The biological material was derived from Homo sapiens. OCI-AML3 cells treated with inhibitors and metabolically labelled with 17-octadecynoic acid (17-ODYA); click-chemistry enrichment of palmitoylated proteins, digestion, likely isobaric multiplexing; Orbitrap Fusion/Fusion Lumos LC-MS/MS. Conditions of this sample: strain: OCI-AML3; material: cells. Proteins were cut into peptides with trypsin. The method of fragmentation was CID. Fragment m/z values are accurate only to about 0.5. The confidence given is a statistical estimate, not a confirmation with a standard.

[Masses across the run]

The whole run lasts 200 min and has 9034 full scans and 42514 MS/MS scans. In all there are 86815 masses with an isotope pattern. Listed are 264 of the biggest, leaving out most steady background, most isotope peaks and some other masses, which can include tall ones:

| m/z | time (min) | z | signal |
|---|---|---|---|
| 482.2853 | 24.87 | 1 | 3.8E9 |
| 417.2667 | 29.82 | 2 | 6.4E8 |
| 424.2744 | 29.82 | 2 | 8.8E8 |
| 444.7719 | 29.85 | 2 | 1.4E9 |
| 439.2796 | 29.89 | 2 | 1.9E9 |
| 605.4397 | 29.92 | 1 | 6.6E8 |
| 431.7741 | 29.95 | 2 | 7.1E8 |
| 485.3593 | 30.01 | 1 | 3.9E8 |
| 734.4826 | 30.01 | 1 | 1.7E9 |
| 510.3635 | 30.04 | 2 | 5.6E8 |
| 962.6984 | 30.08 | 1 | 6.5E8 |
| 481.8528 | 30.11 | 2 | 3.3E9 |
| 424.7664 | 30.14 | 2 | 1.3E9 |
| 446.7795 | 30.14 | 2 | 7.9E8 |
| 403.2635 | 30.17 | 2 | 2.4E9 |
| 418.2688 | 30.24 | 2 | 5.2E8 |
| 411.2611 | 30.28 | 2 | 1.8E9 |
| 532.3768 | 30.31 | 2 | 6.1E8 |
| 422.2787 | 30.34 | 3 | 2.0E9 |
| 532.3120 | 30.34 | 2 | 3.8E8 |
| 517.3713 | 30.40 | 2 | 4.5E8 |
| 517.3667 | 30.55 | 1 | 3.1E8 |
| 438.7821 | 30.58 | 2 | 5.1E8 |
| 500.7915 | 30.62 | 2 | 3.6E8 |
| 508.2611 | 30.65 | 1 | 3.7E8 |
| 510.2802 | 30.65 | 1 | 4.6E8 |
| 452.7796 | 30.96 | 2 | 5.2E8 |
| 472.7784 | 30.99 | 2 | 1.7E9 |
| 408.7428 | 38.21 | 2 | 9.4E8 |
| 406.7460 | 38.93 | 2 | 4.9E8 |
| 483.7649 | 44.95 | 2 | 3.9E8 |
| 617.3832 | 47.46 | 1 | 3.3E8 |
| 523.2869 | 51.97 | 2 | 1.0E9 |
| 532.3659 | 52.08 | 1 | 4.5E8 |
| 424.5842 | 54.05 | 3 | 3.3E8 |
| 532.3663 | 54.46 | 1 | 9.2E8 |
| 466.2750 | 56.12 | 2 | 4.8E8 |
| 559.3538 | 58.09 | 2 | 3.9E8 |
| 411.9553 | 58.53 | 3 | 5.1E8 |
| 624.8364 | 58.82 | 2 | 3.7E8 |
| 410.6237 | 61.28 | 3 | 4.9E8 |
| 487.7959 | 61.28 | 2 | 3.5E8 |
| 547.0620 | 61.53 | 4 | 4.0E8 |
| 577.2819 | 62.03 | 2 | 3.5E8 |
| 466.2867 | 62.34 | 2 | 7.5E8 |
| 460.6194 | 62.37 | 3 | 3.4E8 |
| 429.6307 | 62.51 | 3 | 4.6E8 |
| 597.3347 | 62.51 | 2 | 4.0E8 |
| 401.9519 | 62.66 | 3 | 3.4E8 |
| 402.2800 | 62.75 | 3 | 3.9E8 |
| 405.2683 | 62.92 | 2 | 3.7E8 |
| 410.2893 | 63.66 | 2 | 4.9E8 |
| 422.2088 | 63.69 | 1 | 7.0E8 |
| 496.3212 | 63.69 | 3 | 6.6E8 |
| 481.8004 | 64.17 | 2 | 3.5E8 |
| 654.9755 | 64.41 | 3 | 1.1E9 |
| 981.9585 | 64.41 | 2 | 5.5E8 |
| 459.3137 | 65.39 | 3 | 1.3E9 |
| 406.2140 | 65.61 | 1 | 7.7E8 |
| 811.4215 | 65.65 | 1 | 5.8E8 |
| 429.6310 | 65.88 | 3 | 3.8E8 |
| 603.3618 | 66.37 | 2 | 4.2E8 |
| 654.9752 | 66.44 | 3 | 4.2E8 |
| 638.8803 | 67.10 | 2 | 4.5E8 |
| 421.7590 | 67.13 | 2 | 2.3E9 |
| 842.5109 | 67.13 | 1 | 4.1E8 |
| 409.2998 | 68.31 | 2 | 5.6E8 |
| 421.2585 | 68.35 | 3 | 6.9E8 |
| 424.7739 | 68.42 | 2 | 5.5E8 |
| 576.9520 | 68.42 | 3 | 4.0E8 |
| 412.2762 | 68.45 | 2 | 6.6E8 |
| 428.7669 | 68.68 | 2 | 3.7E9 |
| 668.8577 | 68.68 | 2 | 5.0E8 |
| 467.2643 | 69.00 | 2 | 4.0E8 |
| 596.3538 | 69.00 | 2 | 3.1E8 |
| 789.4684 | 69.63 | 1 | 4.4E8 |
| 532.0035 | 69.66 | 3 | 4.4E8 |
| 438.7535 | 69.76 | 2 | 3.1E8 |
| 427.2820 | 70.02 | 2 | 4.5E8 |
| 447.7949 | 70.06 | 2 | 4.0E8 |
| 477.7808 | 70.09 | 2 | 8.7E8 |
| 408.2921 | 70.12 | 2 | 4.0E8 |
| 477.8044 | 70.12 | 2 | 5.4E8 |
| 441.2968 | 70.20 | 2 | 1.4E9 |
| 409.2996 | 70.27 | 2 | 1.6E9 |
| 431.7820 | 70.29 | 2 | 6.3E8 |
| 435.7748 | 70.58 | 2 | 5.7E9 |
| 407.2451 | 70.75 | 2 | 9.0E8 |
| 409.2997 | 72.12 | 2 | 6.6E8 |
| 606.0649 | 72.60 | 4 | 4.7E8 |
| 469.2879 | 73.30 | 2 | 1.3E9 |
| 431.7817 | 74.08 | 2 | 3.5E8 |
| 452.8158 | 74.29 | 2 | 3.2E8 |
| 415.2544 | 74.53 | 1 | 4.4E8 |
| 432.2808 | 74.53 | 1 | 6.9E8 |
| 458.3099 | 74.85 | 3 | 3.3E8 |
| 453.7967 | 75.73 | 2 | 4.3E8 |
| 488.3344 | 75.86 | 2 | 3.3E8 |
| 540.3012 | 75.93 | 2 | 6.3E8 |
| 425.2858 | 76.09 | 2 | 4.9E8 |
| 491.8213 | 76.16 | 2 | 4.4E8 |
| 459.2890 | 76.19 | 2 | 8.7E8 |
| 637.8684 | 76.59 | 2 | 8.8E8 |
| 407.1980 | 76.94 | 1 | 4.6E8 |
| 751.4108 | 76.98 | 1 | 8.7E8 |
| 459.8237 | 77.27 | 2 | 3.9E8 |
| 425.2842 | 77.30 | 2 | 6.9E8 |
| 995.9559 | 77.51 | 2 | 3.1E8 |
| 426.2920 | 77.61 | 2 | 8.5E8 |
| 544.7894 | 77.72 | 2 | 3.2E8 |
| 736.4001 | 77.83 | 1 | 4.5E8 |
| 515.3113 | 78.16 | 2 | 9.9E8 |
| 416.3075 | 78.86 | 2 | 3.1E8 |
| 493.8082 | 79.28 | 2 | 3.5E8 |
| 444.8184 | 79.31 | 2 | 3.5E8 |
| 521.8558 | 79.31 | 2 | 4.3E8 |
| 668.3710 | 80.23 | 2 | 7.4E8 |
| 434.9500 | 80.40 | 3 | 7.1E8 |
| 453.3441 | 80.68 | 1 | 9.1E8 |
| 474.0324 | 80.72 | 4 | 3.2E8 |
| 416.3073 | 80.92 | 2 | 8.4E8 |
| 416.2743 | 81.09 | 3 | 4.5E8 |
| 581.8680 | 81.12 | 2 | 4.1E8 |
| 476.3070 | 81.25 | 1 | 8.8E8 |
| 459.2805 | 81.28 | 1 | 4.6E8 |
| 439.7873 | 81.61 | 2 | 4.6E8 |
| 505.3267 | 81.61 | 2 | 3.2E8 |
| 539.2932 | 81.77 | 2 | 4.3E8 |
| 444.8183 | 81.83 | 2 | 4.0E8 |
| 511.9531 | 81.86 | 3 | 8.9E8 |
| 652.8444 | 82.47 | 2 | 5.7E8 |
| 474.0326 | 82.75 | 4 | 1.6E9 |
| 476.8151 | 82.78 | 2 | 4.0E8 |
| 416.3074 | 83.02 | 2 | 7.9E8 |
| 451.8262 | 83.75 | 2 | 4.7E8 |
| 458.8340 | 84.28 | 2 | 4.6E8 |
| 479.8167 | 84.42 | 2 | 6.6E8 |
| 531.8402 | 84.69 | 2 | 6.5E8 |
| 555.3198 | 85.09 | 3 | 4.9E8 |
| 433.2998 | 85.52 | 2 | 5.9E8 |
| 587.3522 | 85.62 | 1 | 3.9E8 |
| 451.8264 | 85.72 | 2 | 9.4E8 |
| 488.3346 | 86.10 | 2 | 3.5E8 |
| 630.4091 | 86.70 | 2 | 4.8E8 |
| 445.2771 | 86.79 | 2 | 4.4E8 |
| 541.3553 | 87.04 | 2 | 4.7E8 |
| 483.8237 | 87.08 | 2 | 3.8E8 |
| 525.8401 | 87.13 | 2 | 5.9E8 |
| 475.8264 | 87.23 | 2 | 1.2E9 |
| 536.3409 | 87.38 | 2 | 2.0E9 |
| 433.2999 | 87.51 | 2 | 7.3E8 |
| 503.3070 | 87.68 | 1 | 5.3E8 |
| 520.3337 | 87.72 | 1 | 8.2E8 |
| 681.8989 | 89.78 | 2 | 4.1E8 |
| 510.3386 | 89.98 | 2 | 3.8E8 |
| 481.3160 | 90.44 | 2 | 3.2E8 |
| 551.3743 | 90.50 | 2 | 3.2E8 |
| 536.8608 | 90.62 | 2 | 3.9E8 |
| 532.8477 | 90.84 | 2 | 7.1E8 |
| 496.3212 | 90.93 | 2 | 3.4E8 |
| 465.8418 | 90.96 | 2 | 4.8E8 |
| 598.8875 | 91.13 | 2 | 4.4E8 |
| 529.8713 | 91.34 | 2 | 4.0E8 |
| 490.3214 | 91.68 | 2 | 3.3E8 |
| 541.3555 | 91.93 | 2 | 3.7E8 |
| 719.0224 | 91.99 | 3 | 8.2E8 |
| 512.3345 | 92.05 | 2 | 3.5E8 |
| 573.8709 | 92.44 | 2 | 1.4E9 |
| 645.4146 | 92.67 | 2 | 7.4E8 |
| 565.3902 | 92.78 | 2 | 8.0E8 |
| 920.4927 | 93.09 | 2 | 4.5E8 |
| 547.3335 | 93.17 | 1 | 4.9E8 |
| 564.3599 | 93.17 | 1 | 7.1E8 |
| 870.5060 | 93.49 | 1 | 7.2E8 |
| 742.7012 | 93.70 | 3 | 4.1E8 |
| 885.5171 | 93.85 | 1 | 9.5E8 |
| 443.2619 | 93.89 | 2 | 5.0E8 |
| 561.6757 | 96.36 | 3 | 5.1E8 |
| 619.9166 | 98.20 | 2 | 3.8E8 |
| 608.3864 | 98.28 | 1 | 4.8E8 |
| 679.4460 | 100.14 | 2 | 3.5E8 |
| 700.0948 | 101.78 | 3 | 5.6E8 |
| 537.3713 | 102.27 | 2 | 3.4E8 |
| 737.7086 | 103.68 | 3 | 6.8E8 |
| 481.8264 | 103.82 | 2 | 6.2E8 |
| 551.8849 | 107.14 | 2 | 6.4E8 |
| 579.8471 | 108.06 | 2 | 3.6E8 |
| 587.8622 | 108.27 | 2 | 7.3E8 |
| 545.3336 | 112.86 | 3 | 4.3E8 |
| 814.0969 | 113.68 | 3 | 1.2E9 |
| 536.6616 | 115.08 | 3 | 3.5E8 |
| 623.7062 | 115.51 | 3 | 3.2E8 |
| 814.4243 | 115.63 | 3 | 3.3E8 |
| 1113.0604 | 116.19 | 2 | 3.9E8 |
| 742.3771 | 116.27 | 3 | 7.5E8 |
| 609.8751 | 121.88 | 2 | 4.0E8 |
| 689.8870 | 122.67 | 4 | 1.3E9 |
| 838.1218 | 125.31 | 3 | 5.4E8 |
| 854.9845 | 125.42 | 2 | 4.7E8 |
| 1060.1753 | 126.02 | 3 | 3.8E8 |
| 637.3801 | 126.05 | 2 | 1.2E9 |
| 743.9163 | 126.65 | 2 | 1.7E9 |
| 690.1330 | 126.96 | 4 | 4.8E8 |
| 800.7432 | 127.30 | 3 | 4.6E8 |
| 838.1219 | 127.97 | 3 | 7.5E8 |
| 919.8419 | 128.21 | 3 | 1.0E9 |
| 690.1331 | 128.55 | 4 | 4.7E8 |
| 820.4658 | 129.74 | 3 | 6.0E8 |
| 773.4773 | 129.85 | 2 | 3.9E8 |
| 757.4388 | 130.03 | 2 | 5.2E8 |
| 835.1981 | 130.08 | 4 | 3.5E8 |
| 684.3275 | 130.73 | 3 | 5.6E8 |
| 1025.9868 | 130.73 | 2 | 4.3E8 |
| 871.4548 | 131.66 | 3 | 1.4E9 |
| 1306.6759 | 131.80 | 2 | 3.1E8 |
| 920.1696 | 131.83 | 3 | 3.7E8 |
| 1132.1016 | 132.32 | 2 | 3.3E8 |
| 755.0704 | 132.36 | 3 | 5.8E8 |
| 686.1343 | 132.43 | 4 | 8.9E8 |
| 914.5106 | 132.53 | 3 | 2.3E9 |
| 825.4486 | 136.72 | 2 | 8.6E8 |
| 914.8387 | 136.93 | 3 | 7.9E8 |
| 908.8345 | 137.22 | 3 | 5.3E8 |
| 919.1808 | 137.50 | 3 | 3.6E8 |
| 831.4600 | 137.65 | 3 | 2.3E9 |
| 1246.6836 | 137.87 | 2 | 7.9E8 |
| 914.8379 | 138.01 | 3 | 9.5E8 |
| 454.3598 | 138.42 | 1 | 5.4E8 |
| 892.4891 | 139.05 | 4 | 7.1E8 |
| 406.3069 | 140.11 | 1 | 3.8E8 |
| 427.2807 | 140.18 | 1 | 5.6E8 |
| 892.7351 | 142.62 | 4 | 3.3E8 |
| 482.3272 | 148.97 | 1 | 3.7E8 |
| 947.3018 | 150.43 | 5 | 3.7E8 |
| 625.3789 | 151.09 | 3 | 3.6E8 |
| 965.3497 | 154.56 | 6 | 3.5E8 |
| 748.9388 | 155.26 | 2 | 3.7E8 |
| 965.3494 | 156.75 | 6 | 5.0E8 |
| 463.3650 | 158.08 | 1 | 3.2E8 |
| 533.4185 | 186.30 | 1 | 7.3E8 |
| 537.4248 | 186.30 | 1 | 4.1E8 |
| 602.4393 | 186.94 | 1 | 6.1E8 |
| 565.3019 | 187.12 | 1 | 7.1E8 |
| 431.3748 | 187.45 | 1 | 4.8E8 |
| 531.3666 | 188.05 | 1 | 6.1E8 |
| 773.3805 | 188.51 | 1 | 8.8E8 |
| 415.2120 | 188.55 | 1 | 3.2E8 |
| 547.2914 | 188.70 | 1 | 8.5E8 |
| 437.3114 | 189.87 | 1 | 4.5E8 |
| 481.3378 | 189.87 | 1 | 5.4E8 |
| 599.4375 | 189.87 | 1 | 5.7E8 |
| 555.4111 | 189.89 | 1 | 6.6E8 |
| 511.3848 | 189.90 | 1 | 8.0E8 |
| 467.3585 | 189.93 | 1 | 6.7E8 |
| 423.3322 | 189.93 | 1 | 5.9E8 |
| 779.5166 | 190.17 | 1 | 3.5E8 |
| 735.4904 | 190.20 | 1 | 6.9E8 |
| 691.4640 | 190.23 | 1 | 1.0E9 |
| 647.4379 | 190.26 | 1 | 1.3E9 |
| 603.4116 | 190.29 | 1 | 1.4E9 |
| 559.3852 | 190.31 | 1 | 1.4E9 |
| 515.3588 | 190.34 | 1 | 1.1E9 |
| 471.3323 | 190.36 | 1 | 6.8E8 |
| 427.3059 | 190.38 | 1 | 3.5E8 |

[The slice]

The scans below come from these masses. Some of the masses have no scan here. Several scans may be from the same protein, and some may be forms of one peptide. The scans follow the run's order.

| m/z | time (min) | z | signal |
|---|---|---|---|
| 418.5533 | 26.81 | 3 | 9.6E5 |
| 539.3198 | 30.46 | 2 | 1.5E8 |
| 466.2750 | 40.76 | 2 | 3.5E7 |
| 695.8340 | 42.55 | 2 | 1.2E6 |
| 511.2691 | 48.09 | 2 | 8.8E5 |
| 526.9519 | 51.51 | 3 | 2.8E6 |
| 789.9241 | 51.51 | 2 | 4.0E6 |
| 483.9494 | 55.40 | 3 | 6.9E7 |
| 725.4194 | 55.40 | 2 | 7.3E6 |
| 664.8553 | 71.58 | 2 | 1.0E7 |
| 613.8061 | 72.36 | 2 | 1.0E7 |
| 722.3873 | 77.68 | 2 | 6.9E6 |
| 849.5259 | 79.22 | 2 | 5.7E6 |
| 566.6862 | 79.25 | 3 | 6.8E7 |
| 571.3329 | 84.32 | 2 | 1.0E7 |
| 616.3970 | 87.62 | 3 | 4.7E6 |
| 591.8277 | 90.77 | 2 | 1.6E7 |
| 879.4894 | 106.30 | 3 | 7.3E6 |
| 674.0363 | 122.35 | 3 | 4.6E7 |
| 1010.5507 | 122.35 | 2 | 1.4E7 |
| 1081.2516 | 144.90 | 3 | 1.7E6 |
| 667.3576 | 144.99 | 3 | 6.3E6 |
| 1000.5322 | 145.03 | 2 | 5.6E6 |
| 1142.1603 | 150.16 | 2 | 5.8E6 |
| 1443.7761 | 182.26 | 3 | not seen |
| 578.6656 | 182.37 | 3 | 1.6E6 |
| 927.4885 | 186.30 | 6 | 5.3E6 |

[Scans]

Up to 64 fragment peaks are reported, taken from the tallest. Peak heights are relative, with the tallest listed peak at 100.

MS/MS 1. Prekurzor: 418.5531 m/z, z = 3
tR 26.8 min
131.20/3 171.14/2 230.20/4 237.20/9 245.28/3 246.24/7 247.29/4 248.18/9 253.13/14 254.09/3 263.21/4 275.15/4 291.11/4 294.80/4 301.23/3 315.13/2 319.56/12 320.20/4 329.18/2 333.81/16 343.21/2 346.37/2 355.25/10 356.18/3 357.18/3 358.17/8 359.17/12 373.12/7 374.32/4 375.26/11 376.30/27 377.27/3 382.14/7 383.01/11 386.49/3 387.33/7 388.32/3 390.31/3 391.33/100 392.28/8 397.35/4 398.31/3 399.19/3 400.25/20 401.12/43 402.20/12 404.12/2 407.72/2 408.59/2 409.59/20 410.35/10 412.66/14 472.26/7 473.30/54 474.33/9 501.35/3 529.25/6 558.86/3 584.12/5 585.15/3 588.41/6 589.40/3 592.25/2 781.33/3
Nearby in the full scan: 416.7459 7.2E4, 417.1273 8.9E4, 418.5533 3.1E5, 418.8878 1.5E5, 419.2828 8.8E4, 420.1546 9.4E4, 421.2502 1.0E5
Rank 1: RGEEGHDPK[+229.1629]
Conf.: 98%
Alternative assignments: none in contention
Peak identities:
376.30: y1
473.30: y2
588.41: y3
343.21: b3
472.26: b4
529.25: b5
333.81: b6^2+
781.33: b7
391.33: b7^2+
359.17: y1-NH3
412.66: precursor-H2O^3+
377.27: y1 M+1
474.33: y2 M+1
589.40: y3 M+1

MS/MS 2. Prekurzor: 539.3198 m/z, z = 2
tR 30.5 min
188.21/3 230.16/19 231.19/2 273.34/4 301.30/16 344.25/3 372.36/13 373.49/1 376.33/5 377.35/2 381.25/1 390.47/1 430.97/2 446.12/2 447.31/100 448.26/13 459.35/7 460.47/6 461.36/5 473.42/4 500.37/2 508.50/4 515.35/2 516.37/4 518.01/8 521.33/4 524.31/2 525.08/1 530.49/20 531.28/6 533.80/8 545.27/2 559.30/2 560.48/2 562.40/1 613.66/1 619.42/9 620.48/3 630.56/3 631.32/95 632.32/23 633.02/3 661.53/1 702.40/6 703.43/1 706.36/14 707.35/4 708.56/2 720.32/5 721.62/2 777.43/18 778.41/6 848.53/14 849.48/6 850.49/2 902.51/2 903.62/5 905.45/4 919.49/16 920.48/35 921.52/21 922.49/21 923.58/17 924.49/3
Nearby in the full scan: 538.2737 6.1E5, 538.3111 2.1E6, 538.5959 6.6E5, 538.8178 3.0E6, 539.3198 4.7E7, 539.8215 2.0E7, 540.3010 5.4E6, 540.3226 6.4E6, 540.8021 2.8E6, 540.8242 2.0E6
Rank 1: [+229.1629]-AASGDAK[+229.1629]
Conf.: 99%
Alternative assignments: none in contention
Peak identities:
376.33: y1
447.31: y2
562.40: y3
619.42: y4
706.36: y5
777.43: y6
301.30: b1
372.36: b2
459.35: b3
516.37: b4
631.32: b5
702.40: b6
273.34: a1
344.25: a2
530.49: precursor-H2O^2+
373.49: b2 M+1
377.35: y1 M+1
448.26: y2 M+1
620.48: y4 M+1
632.32: b5 M+1
703.43: b6 M+1
707.35: y5 M+1
778.41: y6 M+1

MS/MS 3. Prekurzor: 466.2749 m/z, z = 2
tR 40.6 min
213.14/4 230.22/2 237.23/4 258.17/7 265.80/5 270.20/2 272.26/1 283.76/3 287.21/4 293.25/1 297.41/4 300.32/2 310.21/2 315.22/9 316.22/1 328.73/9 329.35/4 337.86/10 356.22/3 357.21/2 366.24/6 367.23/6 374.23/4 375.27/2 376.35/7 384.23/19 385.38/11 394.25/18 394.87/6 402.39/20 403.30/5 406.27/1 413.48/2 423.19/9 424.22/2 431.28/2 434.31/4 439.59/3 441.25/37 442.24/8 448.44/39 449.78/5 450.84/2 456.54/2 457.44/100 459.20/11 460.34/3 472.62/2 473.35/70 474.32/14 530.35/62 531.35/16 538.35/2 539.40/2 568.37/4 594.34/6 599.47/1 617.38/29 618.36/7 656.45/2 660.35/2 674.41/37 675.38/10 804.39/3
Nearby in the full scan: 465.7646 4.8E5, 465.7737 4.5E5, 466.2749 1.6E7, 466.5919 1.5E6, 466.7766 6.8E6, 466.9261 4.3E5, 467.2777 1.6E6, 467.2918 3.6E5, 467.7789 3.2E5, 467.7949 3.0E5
Rank 1: SGLGSGPK[+229.1629]
Conf.: 99%
Alternative assignments: none in contention
Peak identities:
376.35: y1
473.35: y2
530.35: y3
617.38: y4
674.41: y5
337.86: y5^2+
394.25: y6^2+
258.17: b3
315.22: b4
459.20: b6
656.45: y5-H2O
328.73: y5-H2O^2+
384.23: b5-H2O
441.25: b6-H2O
230.22: a3
287.21: a4
374.23: a5
457.44: precursor-H2O^2+
442.24: b6-H2O M+1
460.34: b6 M+1
474.32: y2 M+1
531.35: y3 M+1
618.36: y4 M+1
675.38: y5 M+1

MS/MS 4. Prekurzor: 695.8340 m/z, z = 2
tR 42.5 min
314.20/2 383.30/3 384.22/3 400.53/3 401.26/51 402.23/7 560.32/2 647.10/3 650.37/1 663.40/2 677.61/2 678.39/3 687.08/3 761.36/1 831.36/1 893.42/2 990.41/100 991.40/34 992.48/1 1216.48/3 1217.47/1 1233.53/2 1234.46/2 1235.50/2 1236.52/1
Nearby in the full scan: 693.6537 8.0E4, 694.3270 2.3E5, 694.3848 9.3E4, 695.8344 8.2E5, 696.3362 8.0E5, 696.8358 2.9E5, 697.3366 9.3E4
Rank 1: [+229.1629]-GIC[+57.0215]SGGGGDPER
Conf.: 99%
Alternative assignments: none in contention
Peak identities:
401.26: y3
991.40: y10
560.32: b3
761.36: b6
990.41: b9
1216.48: b11
384.22: y3-NH3
402.23: y3 M+1
992.48: y10 M+1
1217.47: b11 M+1

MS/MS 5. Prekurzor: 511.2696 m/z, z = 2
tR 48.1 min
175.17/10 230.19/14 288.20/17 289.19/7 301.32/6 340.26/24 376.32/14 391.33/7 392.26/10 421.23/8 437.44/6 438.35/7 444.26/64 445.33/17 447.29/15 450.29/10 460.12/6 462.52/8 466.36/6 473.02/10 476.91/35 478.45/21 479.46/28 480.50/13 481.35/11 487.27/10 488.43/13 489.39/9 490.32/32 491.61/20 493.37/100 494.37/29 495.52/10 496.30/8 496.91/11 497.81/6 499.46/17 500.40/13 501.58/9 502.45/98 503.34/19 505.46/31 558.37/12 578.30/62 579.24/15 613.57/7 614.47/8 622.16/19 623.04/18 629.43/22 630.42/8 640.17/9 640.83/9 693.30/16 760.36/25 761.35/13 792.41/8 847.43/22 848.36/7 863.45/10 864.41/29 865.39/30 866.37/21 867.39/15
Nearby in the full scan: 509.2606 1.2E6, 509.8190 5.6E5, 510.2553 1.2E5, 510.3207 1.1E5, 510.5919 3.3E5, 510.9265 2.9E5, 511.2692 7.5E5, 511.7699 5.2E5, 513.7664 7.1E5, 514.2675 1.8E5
Rank 1: [+229.1629]-VDNAMSR
Conf.: 98%
Alternative assignments: none in contention
Peak identities:
175.17: y1
578.30: y5
693.30: y6
444.26: b2
558.37: b3
629.43: b4
760.36: b5
847.43: b6
301.32: a1
502.45: precursor-H2O^2+
445.33: b2 M+1
579.24: y5 M+1
630.42: b4 M+1
761.35: b5 M+1
848.36: b6 M+1

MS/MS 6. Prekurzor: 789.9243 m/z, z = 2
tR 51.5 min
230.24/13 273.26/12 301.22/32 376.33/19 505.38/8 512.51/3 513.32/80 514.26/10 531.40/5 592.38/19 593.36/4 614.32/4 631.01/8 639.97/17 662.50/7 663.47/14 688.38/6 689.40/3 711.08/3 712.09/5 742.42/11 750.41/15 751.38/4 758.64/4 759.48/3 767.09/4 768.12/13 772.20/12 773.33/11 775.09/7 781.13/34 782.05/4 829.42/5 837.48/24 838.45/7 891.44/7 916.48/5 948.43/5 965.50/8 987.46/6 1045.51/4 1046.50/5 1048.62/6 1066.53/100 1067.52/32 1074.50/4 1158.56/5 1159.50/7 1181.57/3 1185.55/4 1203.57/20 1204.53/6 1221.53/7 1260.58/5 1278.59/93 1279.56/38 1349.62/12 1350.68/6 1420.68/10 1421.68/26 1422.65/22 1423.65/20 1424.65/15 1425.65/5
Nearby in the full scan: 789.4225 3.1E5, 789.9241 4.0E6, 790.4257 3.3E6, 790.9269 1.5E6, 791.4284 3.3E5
Rank 1: [+229.1629]-APDTQSSASEK[+229.1629]
Conf.: 99%
Alternative assignments: none in contention
Peak identities:
376.33: y1
505.38: y2
592.38: y3
663.47: y4
750.41: y5
837.48: y6
965.50: y7
1066.53: y8
1181.57: y9
1278.59: y10
639.97: y10^2+
301.22: b1
513.32: b3
614.32: b4
742.42: b5
829.42: b6
916.48: b7
987.46: b8
1074.50: b9
1203.57: b10
948.43: y7-NH3
1048.62: y8-H2O
1260.58: y10-H2O
1185.55: b10-H2O
273.26: a1
1046.50: a9
781.13: precursor-H2O^2+
514.26: b3 M+1
593.36: y3 M+1
751.38: y5 M+1
838.45: y6 M+1
1067.52: y8 M+1
1204.53: b10 M+1
1279.56: y10 M+1

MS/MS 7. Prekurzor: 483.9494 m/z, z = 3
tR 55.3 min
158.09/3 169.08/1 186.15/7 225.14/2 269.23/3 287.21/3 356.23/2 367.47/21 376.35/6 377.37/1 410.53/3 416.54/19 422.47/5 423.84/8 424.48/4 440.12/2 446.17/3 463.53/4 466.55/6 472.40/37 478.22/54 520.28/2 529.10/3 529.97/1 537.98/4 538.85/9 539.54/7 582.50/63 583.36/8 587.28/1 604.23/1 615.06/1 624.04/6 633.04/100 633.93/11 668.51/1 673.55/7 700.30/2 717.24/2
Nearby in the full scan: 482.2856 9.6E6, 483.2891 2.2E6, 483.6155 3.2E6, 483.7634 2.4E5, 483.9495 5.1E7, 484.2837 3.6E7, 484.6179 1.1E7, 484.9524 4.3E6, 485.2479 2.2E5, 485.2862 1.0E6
Rank 1: NATSDDIK[+229.1629]K[+229.1629]
Conf.: 99%
Alternative assignments: none in contention
Peak identities:
376.35: y1
367.47: y2^2+
423.84: y3^2+
538.85: y5^2+
582.50: y6^2+
633.04: y7^2+
186.15: b2
287.21: b3
604.23: b6
537.98: b8^2+
472.40: y4-H2O^2+
416.54: y7-H2O^3+
269.23: b3-H2O
158.09: a2
478.22: precursor-H2O^3+
377.37: y1 M+1

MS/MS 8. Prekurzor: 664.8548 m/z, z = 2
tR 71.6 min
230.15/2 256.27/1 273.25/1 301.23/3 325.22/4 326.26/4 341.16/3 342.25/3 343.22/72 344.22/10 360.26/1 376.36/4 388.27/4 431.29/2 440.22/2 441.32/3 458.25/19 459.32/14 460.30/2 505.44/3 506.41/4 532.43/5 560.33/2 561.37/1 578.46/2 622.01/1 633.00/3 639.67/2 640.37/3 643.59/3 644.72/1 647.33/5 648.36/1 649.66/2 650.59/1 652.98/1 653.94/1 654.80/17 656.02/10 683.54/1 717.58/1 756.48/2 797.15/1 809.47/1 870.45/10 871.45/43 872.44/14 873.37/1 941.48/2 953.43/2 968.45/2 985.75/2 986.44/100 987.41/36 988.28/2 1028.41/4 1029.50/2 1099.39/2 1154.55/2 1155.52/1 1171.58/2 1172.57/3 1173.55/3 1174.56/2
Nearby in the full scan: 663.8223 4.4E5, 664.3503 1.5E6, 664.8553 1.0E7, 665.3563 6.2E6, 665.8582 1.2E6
Rank 1: [+229.1629]-ASAPSLDDPAR
Conf.: 99%
Alternative assignments: none in contention
Peak identities:
343.22: y3
458.25: y4
870.45: y8
1028.41: y10
301.23: b1
388.27: b2
459.32: b3
871.45: b7
986.44: b8
325.22: y3-H2O
431.29: a3
460.30: b3 M+1
872.44: b7 M+1
987.41: b8 M+1
1029.50: y10 M+1

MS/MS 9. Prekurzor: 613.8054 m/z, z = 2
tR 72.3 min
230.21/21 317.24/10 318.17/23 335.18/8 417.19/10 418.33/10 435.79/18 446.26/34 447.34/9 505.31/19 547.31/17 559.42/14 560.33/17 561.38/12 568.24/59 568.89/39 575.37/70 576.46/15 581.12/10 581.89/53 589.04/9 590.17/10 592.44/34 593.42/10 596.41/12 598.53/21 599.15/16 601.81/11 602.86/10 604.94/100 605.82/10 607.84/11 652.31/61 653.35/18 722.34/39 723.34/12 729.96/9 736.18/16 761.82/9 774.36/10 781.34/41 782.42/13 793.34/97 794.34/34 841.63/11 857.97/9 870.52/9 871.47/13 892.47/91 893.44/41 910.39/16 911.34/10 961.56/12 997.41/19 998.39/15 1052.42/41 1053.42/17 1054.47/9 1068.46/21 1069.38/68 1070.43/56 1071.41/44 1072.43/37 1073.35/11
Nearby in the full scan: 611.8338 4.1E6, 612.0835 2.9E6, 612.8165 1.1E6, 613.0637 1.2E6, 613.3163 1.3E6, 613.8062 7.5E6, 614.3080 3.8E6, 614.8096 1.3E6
Rank 1: [+229.1629]-SEEFAVC[+57.0215]R
Conf.: 99%
Alternative assignments: none in contention
Peak identities:
335.18: y2
505.31: y4
652.31: y5
781.34: y6
910.39: y7
317.24: b1
446.26: b2
575.37: b3
722.34: b4
793.34: b5
892.47: b6
1052.42: b7
417.19: y3-NH3
547.31: a3
604.94: precursor-H2O^2+
447.34: b2 M+1
576.46: b3 M+1
653.35: y5 M+1
723.34: b4 M+1
782.42: y6 M+1
794.34: b5 M+1
893.44: b6 M+1
911.34: y7 M+1
1053.42: b7 M+1

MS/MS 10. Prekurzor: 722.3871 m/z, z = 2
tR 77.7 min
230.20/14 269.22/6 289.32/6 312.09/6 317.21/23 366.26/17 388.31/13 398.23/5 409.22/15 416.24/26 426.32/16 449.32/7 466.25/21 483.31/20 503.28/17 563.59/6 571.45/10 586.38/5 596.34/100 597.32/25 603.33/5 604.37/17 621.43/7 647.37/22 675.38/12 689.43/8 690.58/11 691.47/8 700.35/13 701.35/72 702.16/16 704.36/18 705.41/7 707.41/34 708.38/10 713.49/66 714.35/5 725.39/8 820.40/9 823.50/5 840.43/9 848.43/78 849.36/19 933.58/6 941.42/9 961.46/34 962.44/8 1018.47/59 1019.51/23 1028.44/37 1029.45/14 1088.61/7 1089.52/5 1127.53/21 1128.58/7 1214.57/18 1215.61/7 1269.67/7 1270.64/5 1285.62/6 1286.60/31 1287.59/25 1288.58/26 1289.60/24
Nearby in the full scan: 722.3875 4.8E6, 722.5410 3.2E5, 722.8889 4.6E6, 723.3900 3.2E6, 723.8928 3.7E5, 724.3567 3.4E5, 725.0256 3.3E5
Rank 1: [+229.1629]-SVSTDELGPPGR
Conf.: 99%
Alternative assignments: none in contention
Peak identities:
426.32: y4
483.31: y5
596.34: y6
725.39: y7
840.43: y8
941.42: y9
1028.44: y10
1127.53: y11
317.21: b1
416.24: b2
503.28: b3
604.37: b4
848.43: b6
961.46: b7
1018.47: b8
1269.67: b11
312.09: y3-NH3
409.22: y4-NH3
466.25: y5-NH3
823.50: y8-NH3
398.23: b2-H2O
586.38: b4-H2O
701.35: b5-H2O
289.32: a1
388.31: a2
820.40: a6
933.58: a7
713.49: precursor-H2O^2+
597.32: y6 M+1
702.16: b5-H2O M+1
849.36: b6 M+1
962.44: b7 M+1
1019.51: b8 M+1
1029.45: y10 M+1
1128.58: y11 M+1
1270.64: b11 M+1

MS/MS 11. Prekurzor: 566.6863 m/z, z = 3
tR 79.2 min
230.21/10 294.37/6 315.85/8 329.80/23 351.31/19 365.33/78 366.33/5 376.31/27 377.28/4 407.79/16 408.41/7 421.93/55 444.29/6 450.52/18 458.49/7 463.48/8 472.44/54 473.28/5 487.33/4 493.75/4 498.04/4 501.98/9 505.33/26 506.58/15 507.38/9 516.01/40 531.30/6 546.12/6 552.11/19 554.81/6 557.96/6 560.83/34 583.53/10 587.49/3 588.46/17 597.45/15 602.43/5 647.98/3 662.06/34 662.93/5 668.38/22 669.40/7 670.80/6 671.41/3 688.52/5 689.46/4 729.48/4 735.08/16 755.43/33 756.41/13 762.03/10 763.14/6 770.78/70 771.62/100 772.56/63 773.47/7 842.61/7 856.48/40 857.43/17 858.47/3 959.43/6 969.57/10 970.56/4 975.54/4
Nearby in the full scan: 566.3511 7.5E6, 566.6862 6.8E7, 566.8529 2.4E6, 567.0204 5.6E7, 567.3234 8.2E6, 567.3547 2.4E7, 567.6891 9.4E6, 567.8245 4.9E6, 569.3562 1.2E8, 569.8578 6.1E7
Rank 1: [+229.1629]-K[+229.1629]AAITSYEK[+229.1629]
Conf.: 99%
Alternative assignments: none in contention
Peak identities:
376.31: y1
505.33: y2
668.38: y3
755.43: y4
856.48: y5
969.57: y6
587.49: b1
294.37: b1^2+
329.80: b2^2+
729.48: b3
365.33: b3^2+
842.61: b4
421.93: b4^2+
472.44: b5^2+
516.01: b6^2+
597.45: b7^2+
662.06: b8^2+
487.33: y2-H2O
588.46: b7-H2O^2+
560.83: precursor-H2O^3+
377.28: y1 M+1
669.40: y3 M+1
756.41: y4 M+1
857.43: y5 M+1
970.56: y6 M+1

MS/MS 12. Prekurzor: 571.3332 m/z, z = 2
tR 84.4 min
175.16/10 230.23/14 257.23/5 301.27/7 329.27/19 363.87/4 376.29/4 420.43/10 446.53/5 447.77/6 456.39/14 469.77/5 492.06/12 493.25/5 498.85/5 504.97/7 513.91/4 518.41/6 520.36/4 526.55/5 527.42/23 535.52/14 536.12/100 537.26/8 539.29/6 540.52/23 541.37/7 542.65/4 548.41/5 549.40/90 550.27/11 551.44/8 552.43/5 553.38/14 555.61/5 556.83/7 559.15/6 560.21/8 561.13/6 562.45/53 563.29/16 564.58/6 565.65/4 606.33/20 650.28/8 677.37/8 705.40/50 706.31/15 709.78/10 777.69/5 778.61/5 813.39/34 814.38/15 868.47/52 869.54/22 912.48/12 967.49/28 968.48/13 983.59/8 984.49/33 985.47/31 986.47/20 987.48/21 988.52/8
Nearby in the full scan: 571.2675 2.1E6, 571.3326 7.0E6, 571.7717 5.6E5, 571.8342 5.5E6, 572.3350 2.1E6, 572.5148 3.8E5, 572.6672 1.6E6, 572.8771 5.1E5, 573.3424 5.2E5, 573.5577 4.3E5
Rank 1: [+229.1629]-VYNVYVR
Conf.: 99%
Alternative assignments: none in contention
Peak identities:
175.16: y1
536.12: y4
650.28: y5
813.39: y6
329.27: b1
606.33: b3
705.40: b4
868.47: b5
967.49: b6
257.23: y2-NH3
301.27: a1
677.37: a4
562.45: precursor-H2O^2+
537.26: y4 M+1
706.31: b4 M+1
814.38: y6 M+1
869.54: b5 M+1
968.48: b6 M+1

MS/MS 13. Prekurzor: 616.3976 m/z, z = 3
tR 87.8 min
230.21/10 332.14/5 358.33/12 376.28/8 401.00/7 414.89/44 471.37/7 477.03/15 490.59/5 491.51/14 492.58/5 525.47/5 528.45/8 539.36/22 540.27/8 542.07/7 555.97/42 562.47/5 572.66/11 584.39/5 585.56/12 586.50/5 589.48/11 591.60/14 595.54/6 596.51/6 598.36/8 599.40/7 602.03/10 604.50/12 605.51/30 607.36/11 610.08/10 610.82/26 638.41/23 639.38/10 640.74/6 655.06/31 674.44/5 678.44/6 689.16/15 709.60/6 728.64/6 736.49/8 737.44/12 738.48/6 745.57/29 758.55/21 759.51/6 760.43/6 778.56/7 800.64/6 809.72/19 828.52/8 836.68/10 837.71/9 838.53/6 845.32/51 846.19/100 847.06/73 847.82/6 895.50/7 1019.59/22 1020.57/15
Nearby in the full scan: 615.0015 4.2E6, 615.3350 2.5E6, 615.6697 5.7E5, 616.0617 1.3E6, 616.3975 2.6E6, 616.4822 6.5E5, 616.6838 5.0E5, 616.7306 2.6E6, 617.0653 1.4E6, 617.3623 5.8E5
Rank 1: [+229.1629]-QLK[+229.1629]PGQVVYK[+229.1629]
Conf.: 99%
Alternative assignments: none in contention
Peak identities:
376.28: y1
539.36: y2
638.41: y3
737.44: y4
1019.59: y7
689.16: y8^2+
745.57: y9^2+
358.33: b1
471.37: b2
828.52: b3
414.89: b3^2+
555.97: b6^2+
605.51: b7^2+
655.06: b8^2+
800.64: a3
540.27: y2 M+1
639.38: y3 M+1
738.48: y4 M+1
1020.57: y7 M+1

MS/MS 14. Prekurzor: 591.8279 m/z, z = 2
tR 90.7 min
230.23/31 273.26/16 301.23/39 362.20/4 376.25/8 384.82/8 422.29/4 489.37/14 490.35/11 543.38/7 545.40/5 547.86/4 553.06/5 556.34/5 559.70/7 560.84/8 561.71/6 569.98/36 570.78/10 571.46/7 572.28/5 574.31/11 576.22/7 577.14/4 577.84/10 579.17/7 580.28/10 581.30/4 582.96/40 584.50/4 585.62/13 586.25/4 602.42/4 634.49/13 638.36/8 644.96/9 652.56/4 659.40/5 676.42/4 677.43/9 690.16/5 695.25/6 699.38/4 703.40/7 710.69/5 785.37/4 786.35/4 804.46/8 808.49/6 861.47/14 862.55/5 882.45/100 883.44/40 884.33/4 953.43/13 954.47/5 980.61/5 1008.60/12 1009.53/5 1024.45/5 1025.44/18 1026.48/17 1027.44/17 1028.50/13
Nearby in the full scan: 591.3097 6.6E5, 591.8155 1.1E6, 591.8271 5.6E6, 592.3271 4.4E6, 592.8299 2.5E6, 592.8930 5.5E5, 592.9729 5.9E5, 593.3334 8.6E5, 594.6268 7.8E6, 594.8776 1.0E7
Rank 1: [+229.1629]-APFGTTGFR
Conf.: 99%
Alternative assignments: none in contention
Peak identities:
638.36: y6
785.37: y7
882.45: y8
301.23: b1
545.40: b3
602.42: b4
703.40: b5
804.46: b6
861.47: b7
1008.60: b8
362.20: y3-NH3
273.26: a1
582.96: precursor-H2O^2+
862.55: b7 M+1
883.44: y8 M+1
1009.53: b8 M+1

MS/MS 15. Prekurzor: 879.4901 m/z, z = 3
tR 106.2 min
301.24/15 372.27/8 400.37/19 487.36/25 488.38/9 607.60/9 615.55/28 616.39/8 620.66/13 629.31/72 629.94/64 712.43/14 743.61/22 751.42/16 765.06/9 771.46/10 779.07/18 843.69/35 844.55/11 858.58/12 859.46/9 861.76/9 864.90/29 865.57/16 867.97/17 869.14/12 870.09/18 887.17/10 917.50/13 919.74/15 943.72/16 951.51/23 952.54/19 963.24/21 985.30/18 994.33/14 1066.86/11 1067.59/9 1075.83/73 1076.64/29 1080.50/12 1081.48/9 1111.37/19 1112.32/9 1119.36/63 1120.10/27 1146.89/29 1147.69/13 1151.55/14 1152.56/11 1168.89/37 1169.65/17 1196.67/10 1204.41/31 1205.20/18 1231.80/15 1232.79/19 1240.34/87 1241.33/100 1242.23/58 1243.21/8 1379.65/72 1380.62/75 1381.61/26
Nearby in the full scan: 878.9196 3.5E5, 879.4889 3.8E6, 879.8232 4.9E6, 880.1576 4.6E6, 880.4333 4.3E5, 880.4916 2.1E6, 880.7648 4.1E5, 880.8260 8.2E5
Rank 1: [+229.1629]-AVSPQSTK[+229.1629]PMAESITYAAVAR
Conf.: 99%
Alternative assignments: none in contention
Peak identities:
751.42: y7
951.51: y9
1080.50: y10
1151.55: y11
1379.65: y13
919.74: y15^2+
963.24: y16^2+
1119.36: y19^2+
1168.89: y20^2+
301.24: b1
400.37: b2
712.43: b5
629.31: b8^2+
743.61: b10^2+
779.07: b11^2+
843.69: b12^2+
887.17: b13^2+
943.72: b14^2+
994.33: b15^2+
1111.37: b17^2+
1146.89: b18^2+
1231.80: b20^2+
985.30: b15-H2O^2+
372.27: a2
771.46: a6
487.36: y5 or b3
1066.86: b16-H2O^2+ or y18-H2O^2+
1075.83: y18^2+ or b16^2+
1081.48: y10 M+1
1152.56: y11 M+1
1380.62: y13 M+1

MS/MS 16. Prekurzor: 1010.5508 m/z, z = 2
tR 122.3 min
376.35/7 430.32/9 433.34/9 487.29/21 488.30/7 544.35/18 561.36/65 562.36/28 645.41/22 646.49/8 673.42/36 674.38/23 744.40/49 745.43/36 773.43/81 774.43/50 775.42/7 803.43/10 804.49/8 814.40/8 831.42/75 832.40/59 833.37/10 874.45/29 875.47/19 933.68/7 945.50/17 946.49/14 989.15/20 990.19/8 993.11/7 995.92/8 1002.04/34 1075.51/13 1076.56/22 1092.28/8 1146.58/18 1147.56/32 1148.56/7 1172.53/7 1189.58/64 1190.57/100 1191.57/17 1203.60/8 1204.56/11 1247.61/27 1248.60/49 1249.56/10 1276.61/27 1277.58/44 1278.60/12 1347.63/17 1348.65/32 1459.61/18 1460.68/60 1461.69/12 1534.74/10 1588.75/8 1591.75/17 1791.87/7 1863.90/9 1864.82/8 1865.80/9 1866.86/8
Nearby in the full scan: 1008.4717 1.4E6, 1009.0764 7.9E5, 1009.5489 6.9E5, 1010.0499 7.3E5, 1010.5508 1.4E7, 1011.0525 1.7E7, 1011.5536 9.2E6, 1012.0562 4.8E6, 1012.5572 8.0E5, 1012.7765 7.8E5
Rank 1: [+229.1629]-SLGWASPFATPDQGK[+229.1629]
Conf.: 99%
Alternative assignments: none in contention
Peak identities:
376.35: y1
433.34: y2
561.36: y3
773.43: y5
874.45: y6
945.50: y7
1189.58: y9
1276.61: y10
1347.63: y11
430.32: b2
487.29: b3
673.42: b4
744.40: b5
831.42: b6
1075.51: b8
1146.58: b9
1247.61: b10
1459.61: b12
544.35: y3-NH3
1172.53: y9-NH3
814.40: b6-NH3
645.41: a4
803.43: a6
488.30: b3 M+1
562.36: y3 M+1
774.43: y5 M+1
875.47: y6 M+1

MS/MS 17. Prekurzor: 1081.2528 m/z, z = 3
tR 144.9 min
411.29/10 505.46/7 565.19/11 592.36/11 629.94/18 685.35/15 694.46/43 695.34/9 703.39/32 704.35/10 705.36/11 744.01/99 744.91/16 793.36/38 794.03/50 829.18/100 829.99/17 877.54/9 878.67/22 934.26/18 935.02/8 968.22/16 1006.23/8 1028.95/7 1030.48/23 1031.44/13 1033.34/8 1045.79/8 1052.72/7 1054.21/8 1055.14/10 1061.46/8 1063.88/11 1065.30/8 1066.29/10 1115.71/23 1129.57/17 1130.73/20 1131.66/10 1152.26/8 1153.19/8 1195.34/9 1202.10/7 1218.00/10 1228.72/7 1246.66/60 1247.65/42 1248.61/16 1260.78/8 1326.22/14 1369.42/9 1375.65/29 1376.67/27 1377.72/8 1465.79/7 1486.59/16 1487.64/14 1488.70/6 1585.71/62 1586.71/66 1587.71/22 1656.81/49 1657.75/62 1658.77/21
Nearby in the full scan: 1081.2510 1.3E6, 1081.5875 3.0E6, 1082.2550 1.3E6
Rank 1: [+229.1629]-AATTEPTEVEEVVPALEPTETLLSEK[+229.1629]
Conf.: 90%
Alternative assignments: none in contention
Peak identities:
505.46: y2
592.36: y3
705.36: y4
1246.66: y9
1375.65: y10
1656.81: y13
829.18: y13^2+
878.67: y14^2+
703.39: b5
1030.48: b8
1129.57: b9
629.94: b10^2+
694.46: b11^2+
1486.59: b12
744.01: b12^2+
1585.71: b13
793.36: b13^2+
877.54: b15^2+
934.26: b16^2+
1369.42: b24^2+
1228.72: y9-H2O
685.35: b5-H2O
704.35: b5 M+1
1031.44: b8 M+1
1247.65: y9 M+1
1376.67: y10 M+1
1487.64: b12 M+1
1586.71: b13 M+1
1657.75: y13 M+1

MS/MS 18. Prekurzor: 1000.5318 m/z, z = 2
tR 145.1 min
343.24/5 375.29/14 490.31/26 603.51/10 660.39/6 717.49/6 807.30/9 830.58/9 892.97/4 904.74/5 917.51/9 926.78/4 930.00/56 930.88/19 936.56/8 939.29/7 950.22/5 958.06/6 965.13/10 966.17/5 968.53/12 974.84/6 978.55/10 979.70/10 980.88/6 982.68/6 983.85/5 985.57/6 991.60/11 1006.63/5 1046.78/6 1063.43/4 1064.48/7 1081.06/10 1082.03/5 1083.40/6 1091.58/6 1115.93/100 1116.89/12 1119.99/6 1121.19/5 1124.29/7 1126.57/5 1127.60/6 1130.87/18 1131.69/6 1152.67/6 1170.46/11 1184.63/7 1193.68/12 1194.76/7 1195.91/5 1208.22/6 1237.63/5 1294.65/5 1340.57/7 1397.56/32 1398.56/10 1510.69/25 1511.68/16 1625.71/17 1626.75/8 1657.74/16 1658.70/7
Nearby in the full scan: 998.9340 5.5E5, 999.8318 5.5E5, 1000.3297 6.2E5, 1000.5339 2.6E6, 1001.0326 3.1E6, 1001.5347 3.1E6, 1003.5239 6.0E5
Rank 1: [+229.1629]-LFIGGLSFETTDDSLR
Conf.: 99%
Alternative assignments: none in contention
Peak identities:
375.29: y3
807.30: y7
1083.40: y9
1170.46: y10
1340.57: y12
1397.56: y13
1510.69: y14
1657.74: y15
343.24: b1
603.51: b3
660.39: b4
717.49: b5
830.58: b6
917.51: b7
1064.48: b8
1193.68: b9
1294.65: b10
1625.71: b13
490.31: b2 or y4
991.60: precursor-H2O^2+
1194.76: b9 M+1
1398.56: y13 M+1
1511.68: y14 M+1
1626.75: b13 M+1
1658.70: y15 M+1

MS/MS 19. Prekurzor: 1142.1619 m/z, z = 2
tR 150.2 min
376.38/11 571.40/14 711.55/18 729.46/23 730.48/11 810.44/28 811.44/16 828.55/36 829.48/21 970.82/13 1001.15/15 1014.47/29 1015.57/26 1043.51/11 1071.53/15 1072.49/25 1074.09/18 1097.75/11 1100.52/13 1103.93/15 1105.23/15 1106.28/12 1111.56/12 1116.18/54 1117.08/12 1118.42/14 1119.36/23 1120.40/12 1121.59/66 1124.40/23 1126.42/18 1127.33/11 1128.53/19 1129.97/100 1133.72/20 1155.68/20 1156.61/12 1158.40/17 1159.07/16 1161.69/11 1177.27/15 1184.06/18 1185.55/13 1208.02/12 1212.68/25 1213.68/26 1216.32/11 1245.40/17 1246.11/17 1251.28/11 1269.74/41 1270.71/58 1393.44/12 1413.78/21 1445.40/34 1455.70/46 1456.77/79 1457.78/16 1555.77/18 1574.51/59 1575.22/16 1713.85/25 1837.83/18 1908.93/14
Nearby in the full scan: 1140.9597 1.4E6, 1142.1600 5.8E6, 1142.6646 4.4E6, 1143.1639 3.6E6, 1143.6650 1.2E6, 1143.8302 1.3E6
Rank 1: [+229.1629]-DLLGTVWGGPANLEAIAK[+229.1629]
Conf.: 90%
Alternative assignments: none in contention
Peak identities:
376.38: y1
1155.68: y9
1212.68: y10
1269.74: y11
1455.70: y12
571.40: b3
729.46: b5
828.55: b6
1014.47: b7
1071.53: b8
1128.53: b9
711.55: b5-H2O
810.44: b6-H2O
1043.51: a8
730.48: b5 M+1
811.44: b6-H2O M+1
829.48: b6 M+1
1156.61: y9 M+1

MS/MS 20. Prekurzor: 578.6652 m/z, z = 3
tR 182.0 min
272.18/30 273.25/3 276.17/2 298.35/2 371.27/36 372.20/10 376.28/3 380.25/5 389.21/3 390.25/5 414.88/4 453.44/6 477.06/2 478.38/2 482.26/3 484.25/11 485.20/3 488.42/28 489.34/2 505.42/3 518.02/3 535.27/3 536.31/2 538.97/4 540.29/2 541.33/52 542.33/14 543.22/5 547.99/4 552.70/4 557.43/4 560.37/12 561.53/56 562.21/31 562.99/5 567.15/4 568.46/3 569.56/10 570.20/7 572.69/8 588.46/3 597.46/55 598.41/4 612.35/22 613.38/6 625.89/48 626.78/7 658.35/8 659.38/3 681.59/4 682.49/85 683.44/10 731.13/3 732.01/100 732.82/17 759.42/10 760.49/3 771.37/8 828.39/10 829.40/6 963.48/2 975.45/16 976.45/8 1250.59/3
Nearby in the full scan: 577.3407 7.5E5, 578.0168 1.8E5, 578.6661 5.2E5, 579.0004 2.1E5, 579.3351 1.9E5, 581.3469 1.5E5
Rank 1: [+229.1629]-EEGILGFFAGLVPR
Conf.: 99%
Alternative assignments: none in contention
Peak identities:
272.18: y2
371.27: y3
484.25: y4
541.33: y5
612.35: y6
759.42: y7
380.25: y7^2+
963.48: y9
482.26: y9^2+
538.97: y10^2+
658.35: b4
771.37: b5
828.39: b6
975.45: b7
488.42: b7^2+
561.53: b8^2+
597.46: b9^2+
1250.59: b10
625.89: b10^2+
682.49: b11^2+
732.01: b12^2+
372.20: y3 M+1
485.20: y4 M+1
542.33: y5 M+1
613.38: y6 M+1
659.38: b4 M+1
760.49: y7 M+1
829.40: b6 M+1
976.45: b7 M+1

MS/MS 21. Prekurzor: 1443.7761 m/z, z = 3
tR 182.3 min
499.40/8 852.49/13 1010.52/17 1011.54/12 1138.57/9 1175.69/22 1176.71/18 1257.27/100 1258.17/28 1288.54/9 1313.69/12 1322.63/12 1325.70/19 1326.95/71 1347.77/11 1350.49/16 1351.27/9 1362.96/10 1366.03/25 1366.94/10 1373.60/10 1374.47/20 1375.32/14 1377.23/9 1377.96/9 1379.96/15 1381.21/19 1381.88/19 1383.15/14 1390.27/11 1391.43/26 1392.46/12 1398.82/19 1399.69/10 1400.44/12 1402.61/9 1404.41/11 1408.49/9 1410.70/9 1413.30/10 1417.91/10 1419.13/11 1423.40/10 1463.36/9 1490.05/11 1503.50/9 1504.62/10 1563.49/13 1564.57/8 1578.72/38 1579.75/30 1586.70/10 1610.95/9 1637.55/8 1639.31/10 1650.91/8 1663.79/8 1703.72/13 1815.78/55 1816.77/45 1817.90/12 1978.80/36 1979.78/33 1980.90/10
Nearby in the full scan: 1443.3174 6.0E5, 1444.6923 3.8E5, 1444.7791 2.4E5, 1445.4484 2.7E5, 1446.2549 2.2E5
Rank 1: [+229.1629]-AWQTATTTLNASNLIYPIFVTDVPDDIQPITSLPGVAR with an M+1 precursor
Conf.: 30%
Alternative assignments: [+229.1629]-AWQTATTTLN[+0.9840]ASNLIYPIFVTDVPDDIQPITSLPGVAR (confidence 15%); [+229.1629]-AWQTATTTLNASN[+0.9840]LIYPIFVTDVPDDIQPITSLPGVAR (confidence 10%); something else (confidence 45%)
Deamidation and a 13C precursor both add about 1 Da.
Peak identities for the first candidate:
499.40: y5
1010.52: y10
1138.57: y11
1578.72: y15
1175.69: y22^2+
1257.27: y23^2+
1313.69: y24^2+
1563.49: y29^2+
1978.80: b16
1610.95: y30-H2O^2+
1586.70: b27-H2O^2+
1650.91: b28-H2O^2+
1815.78: b15 or b31^2+
1011.54: y10 M+1
1579.75: y15 M+1
1979.78: b16 M+1

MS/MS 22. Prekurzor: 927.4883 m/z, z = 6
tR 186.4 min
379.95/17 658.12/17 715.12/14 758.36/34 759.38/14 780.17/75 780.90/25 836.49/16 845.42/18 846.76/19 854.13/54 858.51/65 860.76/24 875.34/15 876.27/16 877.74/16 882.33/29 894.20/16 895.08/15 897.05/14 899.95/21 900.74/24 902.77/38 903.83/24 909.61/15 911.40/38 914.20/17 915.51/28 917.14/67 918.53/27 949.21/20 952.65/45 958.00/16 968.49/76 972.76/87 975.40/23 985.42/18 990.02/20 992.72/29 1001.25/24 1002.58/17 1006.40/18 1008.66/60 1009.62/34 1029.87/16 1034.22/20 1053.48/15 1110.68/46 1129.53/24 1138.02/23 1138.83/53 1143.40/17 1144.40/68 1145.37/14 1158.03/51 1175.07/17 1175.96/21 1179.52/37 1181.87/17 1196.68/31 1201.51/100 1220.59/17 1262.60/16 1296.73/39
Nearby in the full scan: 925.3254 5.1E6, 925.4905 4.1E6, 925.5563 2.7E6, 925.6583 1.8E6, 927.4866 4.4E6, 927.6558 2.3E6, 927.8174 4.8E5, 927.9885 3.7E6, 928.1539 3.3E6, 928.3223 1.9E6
Rank 1: [+229.1629]-EHEC[+57.0215]NIDEVK[+229.1629]NVYFK[+229.1629]NFIPFM[+15.9949]NSLGLVTSN[+0.9840]GLPEVENLSK[+229.1629] with an M+1 precursor
Conf.: 15%
Alternative assignments: [+229.1629]-EHEC[+57.0215]NIDEVK[+229.1629]NVYFK[+229.1629]NFIPFM[+15.9949]N[+0.9840]SLGLVTSNGLPEVENLSK[+229.1629] with an M+1 precursor (confidence 5%); [+229.1629]-ESSPSDDSIISPLSEDSQAEAEGVFVSPNK[+229.1629]PRTTEDLFAVIHRSK[+229.1629] (confidence 5%); something else (confidence 75%)
Peak identities for the first candidate:
918.53: y6
1144.40: y8
658.12: y10^2+
915.51: y15^2+
1175.07: y20^2+
1296.73: y22^2+
914.20: b11^2+
882.33: b5-NH3
1145.37: y8 M+1

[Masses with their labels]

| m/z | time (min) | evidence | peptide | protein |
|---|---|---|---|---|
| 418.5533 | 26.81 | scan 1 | RGEEGHDPK[+229.1629] | HNRNPA3 |
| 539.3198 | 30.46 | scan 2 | [+229.1629]-AASGDAK[+229.1629] | SPRY4 |
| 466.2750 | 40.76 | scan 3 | SGLGSGPK[+229.1629] | MGST3 |
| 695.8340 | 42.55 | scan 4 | [+229.1629]-GIC[+57.0215]SGGGGDPER | TNFRSF10B |
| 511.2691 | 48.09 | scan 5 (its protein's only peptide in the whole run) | [+229.1629]-VDNAMSR | RB1 (rests on one peptide) |
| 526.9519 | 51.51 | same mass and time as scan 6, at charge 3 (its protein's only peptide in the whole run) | [+229.1629]-APDTQSSASEK[+229.1629] | UTP23 (rests on one peptide) |
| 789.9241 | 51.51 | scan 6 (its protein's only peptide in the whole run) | [+229.1629]-APDTQSSASEK[+229.1629] | UTP23 (rests on one peptide) |
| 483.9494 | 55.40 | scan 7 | NATSDDIK[+229.1629]K[+229.1629] | DNAJC5 |
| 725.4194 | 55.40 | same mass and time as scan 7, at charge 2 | NATSDDIK[+229.1629]K[+229.1629] | DNAJC5 |
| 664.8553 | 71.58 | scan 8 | [+229.1629]-ASAPSLDDPAR | PLPPR3 |
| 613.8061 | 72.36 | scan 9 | [+229.1629]-SEEFAVC[+57.0215]R | IFNGR1 |
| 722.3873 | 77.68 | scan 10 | [+229.1629]-SVSTDELGPPGR | PLPPR3 |
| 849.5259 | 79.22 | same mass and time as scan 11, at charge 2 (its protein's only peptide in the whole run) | [+229.1629]-K[+229.1629]AAITSYEK[+229.1629] | FCER1G (rests on one peptide) |
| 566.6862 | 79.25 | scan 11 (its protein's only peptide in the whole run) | [+229.1629]-K[+229.1629]AAITSYEK[+229.1629] | FCER1G (rests on one peptide) |
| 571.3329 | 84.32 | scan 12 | [+229.1629]-VYNVYVR | IFNGR1 |
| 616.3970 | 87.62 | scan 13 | [+229.1629]-QLK[+229.1629]PGQVVYK[+229.1629] | ZDHHC3 |
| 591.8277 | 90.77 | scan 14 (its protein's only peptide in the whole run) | [+229.1629]-APFGTTGFR | TMEM121B (rests on one peptide) |
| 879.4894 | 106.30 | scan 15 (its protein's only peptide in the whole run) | [+229.1629]-AVSPQSTK[+229.1629]PMAESITYAAVAR | LAIR1 (rests on one peptide) |
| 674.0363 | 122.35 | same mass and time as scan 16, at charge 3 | [+229.1629]-SLGWASPFATPDQGK[+229.1629] | ZDHHC3 |
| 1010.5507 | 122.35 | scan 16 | [+229.1629]-SLGWASPFATPDQGK[+229.1629] | ZDHHC3 |
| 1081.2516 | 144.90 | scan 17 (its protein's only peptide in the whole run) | [+229.1629]-AATTEPTEVEEVVPALEPTETLLSEK[+229.1629] | BCL2L13 (rests on one peptide) |
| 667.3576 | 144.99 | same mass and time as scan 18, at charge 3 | [+229.1629]-LFIGGLSFETTDDSLR | HNRNPA3 |
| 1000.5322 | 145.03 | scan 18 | [+229.1629]-LFIGGLSFETTDDSLR | HNRNPA3 |
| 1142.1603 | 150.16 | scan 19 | [+229.1629]-DLLGTVWGGPANLEAIAK[+229.1629] | ECHDC1 |
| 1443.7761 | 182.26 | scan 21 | [+229.1629]-AWQTATTTLNASNLIYPIFVTDVPDDIQPITSLPGVAR with an M+1 precursor (only a guess) | ALAD, if the peptide is right |
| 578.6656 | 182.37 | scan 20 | [+229.1629]-EEGILGFFAGLVPR | MTCH2 |
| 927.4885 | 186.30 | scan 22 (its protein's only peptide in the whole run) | [+229.1629]-EHEC[+57.0215]NIDEVK[+229.1629]NVYFK[+229.1629]NFIPFM[+15.9949]NSLGLVTSN[+0.9840]GLPEVENLSK[+229.1629] with an M+1 precursor (only a guess) | RB1, if the peptide is right (rests on one peptide) |

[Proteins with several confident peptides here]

- Scans 1 and 18: 2 peptides of Heterogeneous nuclear ribonucleoprotein A3 (HNRNPA3, P51991). These scans cover residues 21-29 and 37-52 of its 378 residues.
- Scans 8 and 10: 2 peptides of Phospholipid phosphatase-related protein type 3 (PLPPR3, Q6T4P5). These scans cover residues 320-331 and 380-390 of its 718 residues.
- Scans 9 and 12: 2 peptides of Interferon gamma receptor 1 (IFNGR1, P15260). These scans cover residues 116-123 and 171-177 of its 489 residues.
- Scans 13 and 16: 2 peptides of Palmitoyltransferase ZDHHC3 (ZDHHC3, Q9NYG2). These scans cover residues 119-128 and 277-291 of its 299 residues.